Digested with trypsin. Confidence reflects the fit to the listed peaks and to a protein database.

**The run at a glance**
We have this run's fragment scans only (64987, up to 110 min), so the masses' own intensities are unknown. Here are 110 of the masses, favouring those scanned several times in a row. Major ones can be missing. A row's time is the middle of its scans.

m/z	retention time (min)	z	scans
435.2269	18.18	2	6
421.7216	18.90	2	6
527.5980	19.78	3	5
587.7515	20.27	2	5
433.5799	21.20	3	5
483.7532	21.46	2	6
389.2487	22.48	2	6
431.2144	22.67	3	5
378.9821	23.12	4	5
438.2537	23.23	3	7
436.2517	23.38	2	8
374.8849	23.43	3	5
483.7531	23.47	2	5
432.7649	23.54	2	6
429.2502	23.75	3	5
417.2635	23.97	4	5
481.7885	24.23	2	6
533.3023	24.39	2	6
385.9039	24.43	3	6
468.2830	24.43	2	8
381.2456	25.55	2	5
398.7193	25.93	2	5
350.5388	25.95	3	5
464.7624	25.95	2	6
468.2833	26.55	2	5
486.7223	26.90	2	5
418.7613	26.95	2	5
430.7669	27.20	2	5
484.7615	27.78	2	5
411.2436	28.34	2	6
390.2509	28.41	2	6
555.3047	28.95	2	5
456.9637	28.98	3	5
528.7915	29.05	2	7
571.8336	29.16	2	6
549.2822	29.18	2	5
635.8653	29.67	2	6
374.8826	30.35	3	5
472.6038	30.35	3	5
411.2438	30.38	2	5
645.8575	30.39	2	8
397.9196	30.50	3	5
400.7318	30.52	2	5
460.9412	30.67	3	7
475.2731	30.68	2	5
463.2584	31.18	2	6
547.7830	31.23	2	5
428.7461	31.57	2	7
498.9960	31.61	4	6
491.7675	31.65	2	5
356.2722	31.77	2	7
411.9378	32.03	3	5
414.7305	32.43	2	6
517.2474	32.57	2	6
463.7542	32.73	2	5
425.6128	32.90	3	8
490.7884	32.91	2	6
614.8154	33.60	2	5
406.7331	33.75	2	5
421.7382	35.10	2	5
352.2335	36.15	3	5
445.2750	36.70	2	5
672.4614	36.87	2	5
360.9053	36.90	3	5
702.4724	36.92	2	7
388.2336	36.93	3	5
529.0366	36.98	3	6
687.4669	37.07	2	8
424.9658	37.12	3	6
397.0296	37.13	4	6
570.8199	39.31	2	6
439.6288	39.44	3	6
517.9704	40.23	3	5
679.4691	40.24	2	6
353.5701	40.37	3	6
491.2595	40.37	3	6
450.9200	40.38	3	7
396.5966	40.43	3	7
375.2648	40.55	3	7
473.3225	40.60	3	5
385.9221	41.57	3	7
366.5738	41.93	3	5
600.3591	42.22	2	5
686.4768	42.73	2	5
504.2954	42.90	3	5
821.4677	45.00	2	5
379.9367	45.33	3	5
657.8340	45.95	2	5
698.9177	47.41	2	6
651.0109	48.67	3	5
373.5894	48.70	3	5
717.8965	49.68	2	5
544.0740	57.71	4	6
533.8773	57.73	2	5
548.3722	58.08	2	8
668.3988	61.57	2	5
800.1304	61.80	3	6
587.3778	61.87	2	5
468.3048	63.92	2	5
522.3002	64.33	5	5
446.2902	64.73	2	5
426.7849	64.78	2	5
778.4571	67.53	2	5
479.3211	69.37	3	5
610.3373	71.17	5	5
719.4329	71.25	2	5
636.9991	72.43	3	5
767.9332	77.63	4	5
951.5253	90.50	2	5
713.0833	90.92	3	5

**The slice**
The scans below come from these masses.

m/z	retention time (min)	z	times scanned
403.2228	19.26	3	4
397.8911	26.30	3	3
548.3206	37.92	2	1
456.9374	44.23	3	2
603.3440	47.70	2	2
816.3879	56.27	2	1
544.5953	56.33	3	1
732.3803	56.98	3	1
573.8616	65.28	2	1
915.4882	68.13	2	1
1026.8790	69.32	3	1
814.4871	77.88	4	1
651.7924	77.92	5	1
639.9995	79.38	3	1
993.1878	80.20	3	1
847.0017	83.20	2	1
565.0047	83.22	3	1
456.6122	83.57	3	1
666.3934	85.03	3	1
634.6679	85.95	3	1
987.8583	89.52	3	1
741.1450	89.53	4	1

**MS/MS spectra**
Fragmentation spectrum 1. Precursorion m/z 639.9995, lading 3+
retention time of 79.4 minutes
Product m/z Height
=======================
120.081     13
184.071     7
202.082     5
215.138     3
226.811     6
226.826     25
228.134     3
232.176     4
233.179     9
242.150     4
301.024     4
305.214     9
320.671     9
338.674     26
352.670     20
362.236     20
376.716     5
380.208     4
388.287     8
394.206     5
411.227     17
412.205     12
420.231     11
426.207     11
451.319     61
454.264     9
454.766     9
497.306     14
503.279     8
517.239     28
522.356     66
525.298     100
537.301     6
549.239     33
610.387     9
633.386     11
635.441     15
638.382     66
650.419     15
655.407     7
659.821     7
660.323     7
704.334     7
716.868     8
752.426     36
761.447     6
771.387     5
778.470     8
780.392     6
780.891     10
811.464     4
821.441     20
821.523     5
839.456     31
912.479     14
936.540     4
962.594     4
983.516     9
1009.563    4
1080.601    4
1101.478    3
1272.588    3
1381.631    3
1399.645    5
ID: [+304.2071]-M[+15.9949]DHFMDWLAK[+304.2071]
How sure: very strong, 99%
Assigned peaks:
ion	m/z
immonium F	120.081
intact tag	305.214
b3 2+	352.670
b4 2+	426.207
y1	451.319
b2-CH4SO	503.279
y2	522.356
b6 2+	549.239
y3	635.441
b3	704.334
y4	821.523
y5	936.540

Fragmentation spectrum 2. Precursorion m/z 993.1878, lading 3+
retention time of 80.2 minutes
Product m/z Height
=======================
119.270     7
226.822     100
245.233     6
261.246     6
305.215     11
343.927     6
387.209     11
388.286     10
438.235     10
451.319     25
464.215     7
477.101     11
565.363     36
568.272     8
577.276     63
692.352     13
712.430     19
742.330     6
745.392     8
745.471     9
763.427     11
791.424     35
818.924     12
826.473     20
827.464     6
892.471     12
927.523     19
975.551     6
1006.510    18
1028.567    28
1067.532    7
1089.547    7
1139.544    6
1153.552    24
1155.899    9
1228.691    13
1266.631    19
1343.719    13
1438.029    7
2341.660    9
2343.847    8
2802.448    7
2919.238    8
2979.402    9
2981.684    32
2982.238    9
ID: [+304.2071]-NEGSVTNM[+15.9949]IQQLNSLTTNFNK[+304.2071]
How sure: very strong, 99%
Assigned peaks:
ion	m/z
intact tag	305.215
y1	451.319
internal-TTNF	464.215
y2	565.363
b4	692.352
y3	712.430
a5	763.427
b5	791.424
y4	826.473
b6	892.471
y5	927.523
b7	1006.510
y6	1028.567
b8-CH4SO	1089.547
b8	1153.552
y8	1228.691
b9	1266.631

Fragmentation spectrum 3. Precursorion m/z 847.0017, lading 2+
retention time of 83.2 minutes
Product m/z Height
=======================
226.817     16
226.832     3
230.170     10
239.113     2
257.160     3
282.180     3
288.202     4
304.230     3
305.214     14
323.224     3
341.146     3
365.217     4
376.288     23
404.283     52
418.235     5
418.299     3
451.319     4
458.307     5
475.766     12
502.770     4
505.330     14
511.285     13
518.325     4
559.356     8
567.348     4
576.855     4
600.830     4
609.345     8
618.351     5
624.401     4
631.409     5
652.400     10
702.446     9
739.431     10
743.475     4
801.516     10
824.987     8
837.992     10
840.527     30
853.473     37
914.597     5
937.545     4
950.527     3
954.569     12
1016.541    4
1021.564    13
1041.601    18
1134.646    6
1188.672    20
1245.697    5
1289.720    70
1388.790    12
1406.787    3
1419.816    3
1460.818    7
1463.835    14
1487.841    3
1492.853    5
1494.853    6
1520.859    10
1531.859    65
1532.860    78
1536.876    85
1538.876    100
ID: [+304.2071]-VTFSNPAITALVR
How sure: very strong, 99%
Assigned peaks:
ion	m/z
y2-NH3	257.160
internal-PAI	282.180
intact tag	305.214
a1	376.288
b1	404.283
y4	458.307
b2	505.330
y5	559.356
internal-PAITAL	567.348
a3	624.401
b3	652.400
b4	739.431
y7	743.475
p-H2O 2+	837.992
y8	840.527
b5	853.473
y9-NH3	937.545
b6	950.527
y9	954.569
b7	1021.564
y10	1041.601
b8	1134.646
y11	1188.672
y12	1289.720
b11	1419.816
Probable second peptide in the scan: [+304.2071]-AAAIAVIHTAMPAGDVWTIDQNK[+304.2071]DLR/4 at m/z 847.22, with y2 288.202, b3 518.325, b4 631.409, b5 702.446, b6 801.516, b7 914.597, y9 1406.787

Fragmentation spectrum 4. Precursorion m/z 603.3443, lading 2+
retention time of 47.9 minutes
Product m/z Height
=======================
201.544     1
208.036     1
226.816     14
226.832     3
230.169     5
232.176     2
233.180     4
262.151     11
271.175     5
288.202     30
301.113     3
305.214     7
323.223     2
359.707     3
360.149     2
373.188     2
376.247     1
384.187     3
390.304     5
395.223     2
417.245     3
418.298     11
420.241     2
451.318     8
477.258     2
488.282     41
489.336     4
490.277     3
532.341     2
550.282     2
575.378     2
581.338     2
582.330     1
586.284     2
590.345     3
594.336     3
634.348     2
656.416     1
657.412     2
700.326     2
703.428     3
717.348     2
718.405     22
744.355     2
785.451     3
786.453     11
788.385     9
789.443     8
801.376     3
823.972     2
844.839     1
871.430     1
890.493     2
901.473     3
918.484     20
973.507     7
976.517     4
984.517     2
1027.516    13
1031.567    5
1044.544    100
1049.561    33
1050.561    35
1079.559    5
ID: [+304.2071]-IANDAELR
How sure: very strong, 99%
Assigned peaks:
ion	m/z
y2-NH3	271.175
y2	288.202
internal-AND	301.113
intact tag	305.214
a1	390.304
y3	417.245
b1	418.298
y4	488.282
b2	489.336
a3	575.378
y5-NH3	586.284
p-H2O 2+	594.336
y6-NH3	700.326
y6	717.348
b4	718.405
y7	788.385
b5	789.443
a6	890.493
b6	918.484
b7	1031.567

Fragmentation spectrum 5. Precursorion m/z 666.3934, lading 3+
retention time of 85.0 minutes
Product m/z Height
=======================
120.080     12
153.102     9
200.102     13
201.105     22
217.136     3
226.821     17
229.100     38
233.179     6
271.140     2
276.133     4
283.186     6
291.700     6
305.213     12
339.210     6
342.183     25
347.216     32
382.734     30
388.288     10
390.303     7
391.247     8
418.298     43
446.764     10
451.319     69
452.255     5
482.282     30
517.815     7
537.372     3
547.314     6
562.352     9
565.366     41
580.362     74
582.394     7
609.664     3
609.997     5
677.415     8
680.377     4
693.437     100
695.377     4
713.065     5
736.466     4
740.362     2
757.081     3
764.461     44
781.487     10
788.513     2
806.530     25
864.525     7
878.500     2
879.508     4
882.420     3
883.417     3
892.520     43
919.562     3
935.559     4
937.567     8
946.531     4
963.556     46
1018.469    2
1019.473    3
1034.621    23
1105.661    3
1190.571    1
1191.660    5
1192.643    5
ID: [+304.2071]-LFQAQAPMILEK[+304.2071]
How sure: very strong, 99%
Assigned peaks:
ion	m/z
immonium F	120.080
internal-QA	200.102
internal-PM-CO	201.105
internal-PM	229.100
internal-AQA	271.140
internal-FQ	276.133
intact tag	305.213
internal-PMI	342.183
a1	390.303
b1	418.298
y1	451.319
y6 2+	517.815
a2	537.372
y2-H2O	562.352
b2	565.366
y2	580.362
a4	736.466
b4	764.461
y4-H2O	788.513
y4	806.530
a5	864.525
b5	892.520
y5-H2O	919.562
a6	935.559
y5	937.567
b6-NH3	946.531
b6	963.556
y6	1034.621
y7	1105.661
b8	1191.660

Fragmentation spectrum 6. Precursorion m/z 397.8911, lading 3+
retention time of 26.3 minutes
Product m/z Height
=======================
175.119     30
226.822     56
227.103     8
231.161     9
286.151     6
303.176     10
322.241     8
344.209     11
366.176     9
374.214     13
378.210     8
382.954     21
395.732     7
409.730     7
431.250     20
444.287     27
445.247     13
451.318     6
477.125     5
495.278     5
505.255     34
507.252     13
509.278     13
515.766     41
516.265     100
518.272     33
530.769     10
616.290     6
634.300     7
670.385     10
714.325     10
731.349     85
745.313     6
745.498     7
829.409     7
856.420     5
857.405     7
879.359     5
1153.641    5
ID: [+304.2071]-RPEMAQR
How sure: very strong, 99%
Assigned peaks:
ion	m/z
y1	175.119
b1 2+	231.161
y2-NH3	286.151
y2	303.176
b3 2+	344.209
y6 2+	366.176
y3	374.214
b4 2+	409.730
b5 2+	445.247
y4	505.255
b6 2+	509.278
y5-H2O	616.290
y5	634.300
b3-NH3	670.385
y6-NH3	714.325
y6	731.349

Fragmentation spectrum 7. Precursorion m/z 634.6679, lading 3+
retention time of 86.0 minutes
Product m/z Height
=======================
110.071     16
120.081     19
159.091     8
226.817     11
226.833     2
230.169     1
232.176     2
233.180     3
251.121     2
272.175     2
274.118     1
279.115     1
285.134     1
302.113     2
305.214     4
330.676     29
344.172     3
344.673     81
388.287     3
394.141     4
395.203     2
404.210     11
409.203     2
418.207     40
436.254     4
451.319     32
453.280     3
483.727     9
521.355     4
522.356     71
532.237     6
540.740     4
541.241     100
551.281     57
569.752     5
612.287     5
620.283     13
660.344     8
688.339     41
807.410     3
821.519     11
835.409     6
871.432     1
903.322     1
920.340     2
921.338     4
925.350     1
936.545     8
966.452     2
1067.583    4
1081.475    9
Compared with scan 1, this peptide measures about 15.99 Da lighter. The peaks in common include that scan's y1, y2, y4 and y5. Moved by the same mass, divided by the ion's charge: that scan's b3 to 688.339, b3 2+ to 344.673, b4 2+ to 418.207, b6 2+ to 541.241.
ID: [+304.2071]-MDHFMDWLAK[+304.2071]
How sure: very strong, 99%
Assigned peaks:
ion	m/z
immonium H	110.071
immonium F	120.081
immonium W	159.091
internal-FM-CO	251.121
internal-DW-CO	274.118
internal-FM	279.115
internal-HF	285.134
internal-DW	302.113
intact tag	305.214
b3 2+	344.673
internal-FMD	394.141
b4-H2O 2+	409.203
b4 2+	418.207
b1	436.254
y1	451.319
b5 2+	483.727
y2	522.356
b6-H2O 2+	532.237
b6 2+	541.241
b2	551.281
a3	660.344
b3	688.339
a4	807.410
y4	821.519
b4	835.409
y5	936.545
b5	966.452
y6	1067.583
b6	1081.475

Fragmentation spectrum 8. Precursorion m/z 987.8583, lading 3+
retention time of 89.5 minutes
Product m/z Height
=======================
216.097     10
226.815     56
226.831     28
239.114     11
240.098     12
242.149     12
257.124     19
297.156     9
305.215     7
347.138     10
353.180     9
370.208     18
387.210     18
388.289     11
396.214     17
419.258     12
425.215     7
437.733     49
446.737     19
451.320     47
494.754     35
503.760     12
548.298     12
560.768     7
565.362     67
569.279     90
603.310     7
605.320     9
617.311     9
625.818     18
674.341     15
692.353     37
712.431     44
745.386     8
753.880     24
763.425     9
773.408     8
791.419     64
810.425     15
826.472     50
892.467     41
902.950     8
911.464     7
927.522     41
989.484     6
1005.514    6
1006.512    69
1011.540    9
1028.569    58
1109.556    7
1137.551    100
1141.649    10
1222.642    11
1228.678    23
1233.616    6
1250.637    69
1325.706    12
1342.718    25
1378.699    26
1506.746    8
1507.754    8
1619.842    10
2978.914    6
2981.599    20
Compared with scan 2, this peptide measures about 15.99 Da lighter. Recurring here: that scan's b7, y1, y2, y3, y4, y5, y6 and y8. Shifted by that mass: scan 2's b8 to 1137.551, b9 to 1250.637.
ID: [+304.2071]-NEGSVTNMIQQLNSLTTNFNK[+304.2071]
How sure: very strong, 99%
Assigned peaks:
ion	m/z
internal-TN	216.097
internal-IQ	242.149
internal-QQ	257.124
intact tag	305.215
internal-TNM	347.138
internal-IQQ	370.208
b1	419.258
y1	451.320
b2	548.298
y2	565.362
b3	605.320
b4-H2O	674.341
b4	692.353
y3	712.431
a5	763.425
b5-H2O	773.408
b5	791.419
y4	826.472
b6	892.467
y5	927.522
b7-NH3	989.484
b7	1006.512
y6-NH3	1011.540
y6	1028.569
a8	1109.556
b8	1137.551
y7	1141.649
a9	1222.642
y8	1228.678
b9-NH3	1233.616
b9	1250.637
y9-NH3	1325.706
y9	1342.718
b10	1378.699
b11	1506.746
b11 13C	1507.754
b12	1619.842

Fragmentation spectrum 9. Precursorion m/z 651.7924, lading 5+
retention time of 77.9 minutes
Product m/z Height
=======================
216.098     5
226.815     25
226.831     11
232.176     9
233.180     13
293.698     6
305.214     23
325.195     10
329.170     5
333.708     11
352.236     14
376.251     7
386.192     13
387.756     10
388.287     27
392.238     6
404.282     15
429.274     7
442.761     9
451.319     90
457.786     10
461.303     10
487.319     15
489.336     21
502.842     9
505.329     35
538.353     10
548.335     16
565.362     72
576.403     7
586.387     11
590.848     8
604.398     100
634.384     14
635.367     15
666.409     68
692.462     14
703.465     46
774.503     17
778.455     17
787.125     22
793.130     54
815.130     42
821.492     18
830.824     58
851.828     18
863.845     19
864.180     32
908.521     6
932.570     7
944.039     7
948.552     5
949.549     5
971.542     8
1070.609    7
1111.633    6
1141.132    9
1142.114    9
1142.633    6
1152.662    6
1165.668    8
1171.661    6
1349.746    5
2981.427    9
ID: [+304.2071]-VTVVATGIGMDK[+304.2071]RPEITLVTNK[+304.2071]
How sure: very strong, 99%
Assigned peaks:
ion	m/z
internal-TN	216.098
intact tag	305.214
y3-NH3 2+	325.195
y3 2+	333.708
b1	404.282
y1	451.319
b2-H2O	487.319
b2	505.329
y2-NH3	548.335
y2	565.362
a3	576.403
b3-H2O	586.387
b3	604.398
y3	666.409
b4	703.465
b5	774.503
b17 3+	793.130
b18 3+	830.824
b19 3+	863.845
b19 3+ 13C	864.180
b7	932.570

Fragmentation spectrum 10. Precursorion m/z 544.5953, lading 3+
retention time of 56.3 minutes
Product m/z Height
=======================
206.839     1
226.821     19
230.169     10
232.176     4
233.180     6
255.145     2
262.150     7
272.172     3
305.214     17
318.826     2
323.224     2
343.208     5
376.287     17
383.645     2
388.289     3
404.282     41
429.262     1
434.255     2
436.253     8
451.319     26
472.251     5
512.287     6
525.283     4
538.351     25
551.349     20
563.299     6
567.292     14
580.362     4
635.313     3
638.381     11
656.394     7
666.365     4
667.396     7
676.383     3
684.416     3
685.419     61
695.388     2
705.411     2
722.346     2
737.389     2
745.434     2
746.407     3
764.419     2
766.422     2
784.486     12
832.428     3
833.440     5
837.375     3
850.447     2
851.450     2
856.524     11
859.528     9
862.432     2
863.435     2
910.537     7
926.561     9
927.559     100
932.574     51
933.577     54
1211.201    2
ID: [+304.2071]-MMVEDSYEAPR
How sure: strong, 90%
Assigned peaks:
ion	m/z
y2-NH3	255.145
y2	272.172
intact tag	305.214
y3	343.208
b1	436.253
y4	472.251
b2	567.292
y5	635.313
b3	666.365
y6	722.346
y7	837.375

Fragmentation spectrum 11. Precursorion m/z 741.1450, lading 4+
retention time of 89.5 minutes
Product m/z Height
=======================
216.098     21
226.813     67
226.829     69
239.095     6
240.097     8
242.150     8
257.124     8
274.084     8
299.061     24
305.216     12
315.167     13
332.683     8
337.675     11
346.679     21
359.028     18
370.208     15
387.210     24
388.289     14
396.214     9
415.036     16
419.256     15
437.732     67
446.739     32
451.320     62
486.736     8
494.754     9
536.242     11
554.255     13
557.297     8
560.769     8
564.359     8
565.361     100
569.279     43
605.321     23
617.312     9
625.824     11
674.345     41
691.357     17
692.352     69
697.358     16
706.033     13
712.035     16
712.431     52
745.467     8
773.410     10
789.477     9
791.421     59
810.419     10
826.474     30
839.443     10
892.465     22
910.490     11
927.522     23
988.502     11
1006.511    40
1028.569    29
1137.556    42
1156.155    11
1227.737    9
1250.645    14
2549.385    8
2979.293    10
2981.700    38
Same neutral mass as scan 8, at another charge and at about the same time. Recurring here: scan 8's b8, b9, y1, y2, y3, y4, y5 and y6.
ID: [+304.2071]-NEGSVTNMIQQLNSLTTNFNK[+304.2071]
How sure: very strong, 99%
Assigned peaks:
ion	m/z
internal-TN	216.098
internal-IQ	242.150
internal-QQ	257.124
intact tag	305.216
internal-VTN	315.167
internal-IQQ	370.208
b1	419.256
y1	451.320
y2	565.361
b3	605.321
b4-H2O	674.345
b4	692.352
y3	712.431
b5-H2O	773.410
b5	791.421
y4	826.474
b6	892.465
y5-NH3	910.490
y5	927.522
b7-H2O	988.502
b7	1006.511
y6	1028.569
b8	1137.556
b9	1250.645

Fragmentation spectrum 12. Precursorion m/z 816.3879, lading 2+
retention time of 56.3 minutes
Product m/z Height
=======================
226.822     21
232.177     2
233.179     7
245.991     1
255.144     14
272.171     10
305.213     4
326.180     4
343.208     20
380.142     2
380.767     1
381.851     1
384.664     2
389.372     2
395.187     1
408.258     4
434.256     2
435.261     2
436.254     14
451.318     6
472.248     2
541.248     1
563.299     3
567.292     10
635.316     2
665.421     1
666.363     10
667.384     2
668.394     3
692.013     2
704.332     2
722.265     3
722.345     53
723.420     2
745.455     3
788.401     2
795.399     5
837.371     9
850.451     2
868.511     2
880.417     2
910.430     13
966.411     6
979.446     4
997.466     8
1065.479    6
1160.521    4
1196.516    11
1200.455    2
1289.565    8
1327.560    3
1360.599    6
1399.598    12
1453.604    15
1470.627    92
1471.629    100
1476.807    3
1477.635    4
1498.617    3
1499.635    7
Same neutral mass as scan 10, at another charge and at about the same time. Shared peaks include scan 10's b2, b3, y2, y3, y4, y5, y6 and y7.
ID: [+304.2071]-MMVEDSYEAPR
How sure: very strong, 99%
Assigned peaks:
ion	m/z
y2-NH3	255.144
y2	272.171
intact tag	305.213
y3-NH3	326.180
y3	343.208
internal-SYE	380.142
a1	408.258
b1	436.254
y4	472.248
b2	567.292
y5	635.316
b3	666.363
y6-H2O	704.332
y6	722.345
b4	795.399
y7	837.371
b5	910.430
y8	966.411
b6-H2O	979.446
b6	997.466
y9	1065.479
b7	1160.521
y10	1196.516
b8	1289.565
b9	1360.599

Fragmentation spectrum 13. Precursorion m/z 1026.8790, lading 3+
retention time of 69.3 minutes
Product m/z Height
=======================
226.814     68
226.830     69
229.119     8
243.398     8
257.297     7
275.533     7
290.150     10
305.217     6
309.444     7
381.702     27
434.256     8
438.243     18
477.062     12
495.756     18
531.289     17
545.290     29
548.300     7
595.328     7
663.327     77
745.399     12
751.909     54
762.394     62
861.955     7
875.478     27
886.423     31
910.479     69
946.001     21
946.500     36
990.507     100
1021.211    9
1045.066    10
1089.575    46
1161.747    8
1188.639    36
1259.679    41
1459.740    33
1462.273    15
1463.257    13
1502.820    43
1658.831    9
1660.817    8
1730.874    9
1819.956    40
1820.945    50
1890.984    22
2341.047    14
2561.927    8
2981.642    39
ID: [+304.2071]-ENDVIDVVAPGYPSK[+304.2071]PEEVEGAR
How sure: very strong, 99%
Assigned peaks:
ion	m/z
internal-ID	229.119
b1	434.256
y5	531.289
b2	548.300
b3	663.327
y11 2+	751.909
b4	762.394
y13 2+	861.955
b5	875.478
y8	886.423
y14 2+	910.479
y15 2+	946.001
y15 2+ 13C	946.500
b6	990.507
p-NH3 3+	1021.211
y17 2+	1045.066
b7	1089.575
b8	1188.639
b9	1259.679
y11	1502.820
y14	1819.956
y14 13C	1820.945
y15	1890.984

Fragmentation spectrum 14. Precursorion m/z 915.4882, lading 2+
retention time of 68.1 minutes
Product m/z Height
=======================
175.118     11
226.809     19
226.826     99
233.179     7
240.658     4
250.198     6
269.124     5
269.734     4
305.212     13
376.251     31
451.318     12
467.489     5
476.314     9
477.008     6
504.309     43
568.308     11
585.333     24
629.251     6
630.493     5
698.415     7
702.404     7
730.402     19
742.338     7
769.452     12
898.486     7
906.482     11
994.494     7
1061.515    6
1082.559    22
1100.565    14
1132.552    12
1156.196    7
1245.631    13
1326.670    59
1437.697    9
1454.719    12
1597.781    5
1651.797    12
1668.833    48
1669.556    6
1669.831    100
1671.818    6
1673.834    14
ID: [+304.2071]-AQPEW[+15.9949]EALPAIER
How sure: moderate, 75%
Assigned peaks:
ion	m/z
y1	175.118
intact tag	305.212
b1	376.251
a2	476.314
b2	504.309
y5-NH3	568.308
y5	585.333
internal-PEW[+15.9949]EA	629.251
y6	698.415
a4	702.404
b4	730.402
internal-PEW[+15.9949]EAL	742.338
y7	769.452
y8	898.486
p-H2O 2+	906.482
b6	1061.515
y9-H2O	1082.559
y9	1100.565
b7	1132.552
b8	1245.631
y11	1326.670
y12-NH3	1437.697
y12	1454.719

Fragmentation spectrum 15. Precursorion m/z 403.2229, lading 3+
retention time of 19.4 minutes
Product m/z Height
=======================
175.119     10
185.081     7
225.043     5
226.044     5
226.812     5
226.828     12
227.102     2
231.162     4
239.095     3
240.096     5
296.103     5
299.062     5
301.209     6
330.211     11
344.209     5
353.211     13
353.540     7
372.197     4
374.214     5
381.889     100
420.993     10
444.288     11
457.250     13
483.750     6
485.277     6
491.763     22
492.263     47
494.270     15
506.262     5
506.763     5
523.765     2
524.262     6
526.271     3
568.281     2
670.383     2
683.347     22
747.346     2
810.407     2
Compared with scan 6, this peptide measures about 16.00 Da heavier. The peaks in common include scan 6's b1 2+, b3 2+, y1 and y3. Moved by the same mass: scan 6's y6 to 747.346.
ID: [+304.2071]-RPEM[+15.9949]AQR
How sure: strong, 90%
Assigned peaks:
ion	m/z
y1	175.119
b1 2+	231.162
b3 2+	344.209
y3	374.214
p-CH4SO 3+	381.889
y4-CH4SO	457.250
b3-NH3	670.383
y6-CH4SO	683.347
y6	747.346

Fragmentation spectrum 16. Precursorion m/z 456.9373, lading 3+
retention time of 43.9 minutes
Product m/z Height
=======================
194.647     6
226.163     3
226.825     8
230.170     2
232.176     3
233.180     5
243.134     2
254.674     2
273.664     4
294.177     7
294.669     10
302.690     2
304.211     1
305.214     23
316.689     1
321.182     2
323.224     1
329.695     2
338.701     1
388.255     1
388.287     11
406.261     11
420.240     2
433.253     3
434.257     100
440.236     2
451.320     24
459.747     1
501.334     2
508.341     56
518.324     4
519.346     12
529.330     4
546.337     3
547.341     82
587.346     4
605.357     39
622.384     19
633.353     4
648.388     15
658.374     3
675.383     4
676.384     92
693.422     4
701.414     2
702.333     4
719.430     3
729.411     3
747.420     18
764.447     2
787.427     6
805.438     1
ID: [+304.2071]-ELEANGK[+304.2071]
How sure: very strong, 99%
Assigned peaks:
ion	m/z
y1 2+	226.163
internal-LE	243.134
y2 2+	254.674
intact tag	305.214
y4-NH3 2+	338.701
a1	406.261
b1	434.257
y1	451.320
y2	508.341
a2	519.346
b2-H2O	529.330
b2	547.341
y3-NH3	605.357
y3	622.384
a3	648.388
b3-H2O	658.374
b3	676.384
y4	693.422
a4	719.430
b4-H2O	729.411
b4	747.420
y5-NH3	805.438

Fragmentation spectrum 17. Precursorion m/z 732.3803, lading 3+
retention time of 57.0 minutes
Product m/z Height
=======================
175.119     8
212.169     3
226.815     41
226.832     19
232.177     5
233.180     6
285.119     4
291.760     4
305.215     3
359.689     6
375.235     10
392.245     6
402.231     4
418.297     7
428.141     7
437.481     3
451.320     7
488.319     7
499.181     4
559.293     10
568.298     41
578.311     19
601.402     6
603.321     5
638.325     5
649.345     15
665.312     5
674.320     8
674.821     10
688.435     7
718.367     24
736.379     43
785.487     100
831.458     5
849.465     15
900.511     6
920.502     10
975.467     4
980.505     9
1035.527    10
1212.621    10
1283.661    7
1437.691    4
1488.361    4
ID: unidentified

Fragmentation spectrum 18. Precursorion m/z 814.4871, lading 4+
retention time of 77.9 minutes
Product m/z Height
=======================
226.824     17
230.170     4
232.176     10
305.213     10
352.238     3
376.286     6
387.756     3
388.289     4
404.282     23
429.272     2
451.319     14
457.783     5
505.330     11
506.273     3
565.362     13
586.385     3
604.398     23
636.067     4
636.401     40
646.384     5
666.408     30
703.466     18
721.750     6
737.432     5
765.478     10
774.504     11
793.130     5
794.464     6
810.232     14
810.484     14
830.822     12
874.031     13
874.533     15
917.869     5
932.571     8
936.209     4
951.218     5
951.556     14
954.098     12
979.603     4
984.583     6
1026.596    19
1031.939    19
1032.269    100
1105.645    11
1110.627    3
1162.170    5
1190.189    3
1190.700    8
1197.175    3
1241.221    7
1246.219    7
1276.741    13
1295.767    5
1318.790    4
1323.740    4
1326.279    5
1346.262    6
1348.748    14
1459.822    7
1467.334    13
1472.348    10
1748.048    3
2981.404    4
The same neutral mass as scan 9, in a different charge state and at about the same time. The peaks in common include that scan's b4, b5, b7, b17 3+, b18 3+, y1, y2 and y3.
ID: [+304.2071]-VTVVATGIGMDK[+304.2071]RPEITLVTNK[+304.2071]
How sure: very strong, 99%
Assigned peaks:
ion	m/z
intact tag	305.213
a1	376.286
b1	404.282
y1	451.319
b2	505.330
y2	565.362
b3-H2O	586.385
b3	604.398
y11 3+	636.401
b13 3+	646.384
y3	666.408
b4	703.466
b15 3+	721.750
y14 3+	737.432
y4	765.478
b5	774.504
b17 3+	793.130
p-NH3 4+	810.232
p-NH3 4+ 13C	810.484
b18 3+	830.822
b7	932.571
y21 3+	951.218
y21 3+ 13C	951.556
y11 2+	954.098
y6	979.603
y14 2+	1105.645
y16 2+	1190.700
y17 2+	1241.221
y18 2+	1276.741
y9	1318.790
y19 2+	1326.279
b11	1348.748

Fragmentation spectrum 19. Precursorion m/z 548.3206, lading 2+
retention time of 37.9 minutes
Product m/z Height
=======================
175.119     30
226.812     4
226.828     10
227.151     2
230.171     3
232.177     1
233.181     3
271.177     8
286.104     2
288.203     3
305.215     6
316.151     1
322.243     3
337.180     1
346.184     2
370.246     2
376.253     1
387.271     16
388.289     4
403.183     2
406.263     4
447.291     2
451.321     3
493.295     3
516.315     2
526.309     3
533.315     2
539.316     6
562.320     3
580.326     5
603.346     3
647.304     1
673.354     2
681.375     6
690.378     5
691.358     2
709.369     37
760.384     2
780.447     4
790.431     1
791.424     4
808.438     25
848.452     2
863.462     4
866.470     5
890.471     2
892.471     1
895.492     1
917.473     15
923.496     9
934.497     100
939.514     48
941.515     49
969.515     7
ID: [+304.2071]-TSSEVLR
How sure: very strong, 99%
Assigned peaks:
ion	m/z
y1	175.119
y2-NH3	271.177
y2	288.203
intact tag	305.215
internal-SEV	316.151
y6-NH3 2+	337.180
y3-NH3	370.246
y3	387.271
internal-SSEV	403.183
b1	406.263
b2	493.295
y4	516.315
p-H2O 2+	539.316
b3-H2O	562.320
b3	580.326
y5	603.346
y6-NH3	673.354
a4	681.375
y6	690.378
b4-H2O	691.358
b4	709.369
a5	780.447
b5-H2O	790.431
b5	808.438

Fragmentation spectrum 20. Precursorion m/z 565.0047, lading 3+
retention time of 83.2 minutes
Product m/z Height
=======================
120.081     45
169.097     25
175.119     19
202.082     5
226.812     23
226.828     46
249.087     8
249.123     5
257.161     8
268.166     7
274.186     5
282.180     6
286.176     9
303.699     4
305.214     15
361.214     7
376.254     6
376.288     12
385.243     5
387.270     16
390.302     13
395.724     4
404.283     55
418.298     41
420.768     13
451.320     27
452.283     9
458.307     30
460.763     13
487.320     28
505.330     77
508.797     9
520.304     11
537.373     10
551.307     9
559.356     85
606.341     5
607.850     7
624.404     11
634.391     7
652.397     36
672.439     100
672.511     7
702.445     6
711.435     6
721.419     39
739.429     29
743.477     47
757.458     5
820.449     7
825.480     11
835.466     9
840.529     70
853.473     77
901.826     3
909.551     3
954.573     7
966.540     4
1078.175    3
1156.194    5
Same neutral mass as scan 3, at another charge and at about the same time. Shared peaks include that scan's b3, b4, b5, y4, y5, y7, y8 and y9.
ID: [+304.2071]-VTFSNPAITALVR
How sure: very strong, 99%
Assigned peaks:
ion	m/z
immonium F	120.081
internal-PA	169.097
y1	175.119
internal-SN	202.082
internal-TF	249.123
y2-NH3	257.161
internal-AIT-H2O	268.166
y2	274.186
internal-PAI	282.180
internal-AIT	286.176
intact tag	305.214
a1	376.288
internal-TALV	385.243
y3	387.270
b1	404.283
y8 2+	420.768
y4	458.307
b2-H2O	487.320
b2	505.330
y5	559.356
a3	624.404
b3-H2O	634.391
b3	652.397
y6	672.439
a4	711.435
b4-H2O	721.419
b4	739.429
y7	743.477
a5	825.480
b5-H2O	835.466
y8	840.529
b5	853.473
y9	954.573

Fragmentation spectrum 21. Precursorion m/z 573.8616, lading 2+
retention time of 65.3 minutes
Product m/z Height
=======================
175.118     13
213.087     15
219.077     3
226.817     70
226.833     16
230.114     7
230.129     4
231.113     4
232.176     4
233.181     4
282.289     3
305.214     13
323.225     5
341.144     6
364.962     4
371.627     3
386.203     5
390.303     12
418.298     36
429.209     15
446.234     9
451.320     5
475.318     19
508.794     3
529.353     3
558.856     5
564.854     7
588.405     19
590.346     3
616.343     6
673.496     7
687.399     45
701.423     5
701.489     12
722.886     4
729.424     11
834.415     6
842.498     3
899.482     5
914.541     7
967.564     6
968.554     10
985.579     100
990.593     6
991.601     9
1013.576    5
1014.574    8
ID: [+304.2071]-ILGIPSSR
How sure: moderate, 70%
Assigned peaks:
ion	m/z
y1	175.118
intact tag	305.214
a1	390.303
b1	418.298
y4-NH3	429.209
y4	446.234
p-H2O 2+	564.854
b3	588.405
y6	616.343
a4	673.496
b4	701.489
y7	729.424

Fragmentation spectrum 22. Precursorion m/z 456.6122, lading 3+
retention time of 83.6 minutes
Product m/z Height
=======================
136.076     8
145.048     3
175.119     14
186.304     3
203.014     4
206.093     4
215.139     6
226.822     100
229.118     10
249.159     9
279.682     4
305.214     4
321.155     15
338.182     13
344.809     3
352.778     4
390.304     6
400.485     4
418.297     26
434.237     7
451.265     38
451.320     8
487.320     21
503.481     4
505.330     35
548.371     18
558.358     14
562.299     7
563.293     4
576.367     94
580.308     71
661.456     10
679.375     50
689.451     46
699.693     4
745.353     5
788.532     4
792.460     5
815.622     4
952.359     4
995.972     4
ID: [+304.2071]-LSALVEIYR
How sure: very strong, 99%
Assigned peaks:
ion	m/z
immonium Y	136.076
y1	175.119
internal-VE	229.118
intact tag	305.214
y2-NH3	321.155
y2	338.182
a1	390.304
b1	418.297
y3-NH3	434.237
y3	451.265
b2-H2O	487.320
b2	505.330
a3	548.371
b3-H2O	558.358
y4-H2O	562.299
b3	576.367
y4	580.308
a4	661.456
y5	679.375
b4	689.451
y6	792.460

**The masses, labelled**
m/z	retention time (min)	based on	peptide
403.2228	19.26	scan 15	[+304.2071]-RPEM[+15.9949]AQR
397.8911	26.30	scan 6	[+304.2071]-RPEMAQR
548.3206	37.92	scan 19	[+304.2071]-TSSEVLR
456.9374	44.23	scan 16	[+304.2071]-ELEANGK[+304.2071]
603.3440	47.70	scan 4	[+304.2071]-IANDAELR
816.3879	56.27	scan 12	[+304.2071]-MMVEDSYEAPR
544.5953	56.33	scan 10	[+304.2071]-MMVEDSYEAPR
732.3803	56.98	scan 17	unlabelled
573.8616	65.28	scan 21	[+304.2071]-ILGIPSSR (uncertain)
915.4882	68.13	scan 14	[+304.2071]-AQPEW[+15.9949]EALPAIER (uncertain)
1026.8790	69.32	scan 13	[+304.2071]-ENDVIDVVAPGYPSK[+304.2071]PEEVEGAR
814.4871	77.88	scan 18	[+304.2071]-VTVVATGIGMDK[+304.2071]RPEITLVTNK[+304.2071]
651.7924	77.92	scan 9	[+304.2071]-VTVVATGIGMDK[+304.2071]RPEITLVTNK[+304.2071]
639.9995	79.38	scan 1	[+304.2071]-M[+15.9949]DHFMDWLAK[+304.2071]
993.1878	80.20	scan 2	[+304.2071]-NEGSVTNM[+15.9949]IQQLNSLTTNFNK[+304.2071]
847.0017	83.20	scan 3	[+304.2071]-VTFSNPAITALVR
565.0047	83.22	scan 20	[+304.2071]-VTFSNPAITALVR
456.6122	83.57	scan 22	[+304.2071]-LSALVEIYR
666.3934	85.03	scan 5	[+304.2071]-LFQAQAPMILEK[+304.2071]
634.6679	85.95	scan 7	[+304.2071]-MDHFMDWLAK[+304.2071]
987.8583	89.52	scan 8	[+304.2071]-NEGSVTNMIQQLNSLTTNFNK[+304.2071]
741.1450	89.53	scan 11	[+304.2071]-NEGSVTNMIQQLNSLTTNFNK[+304.2071]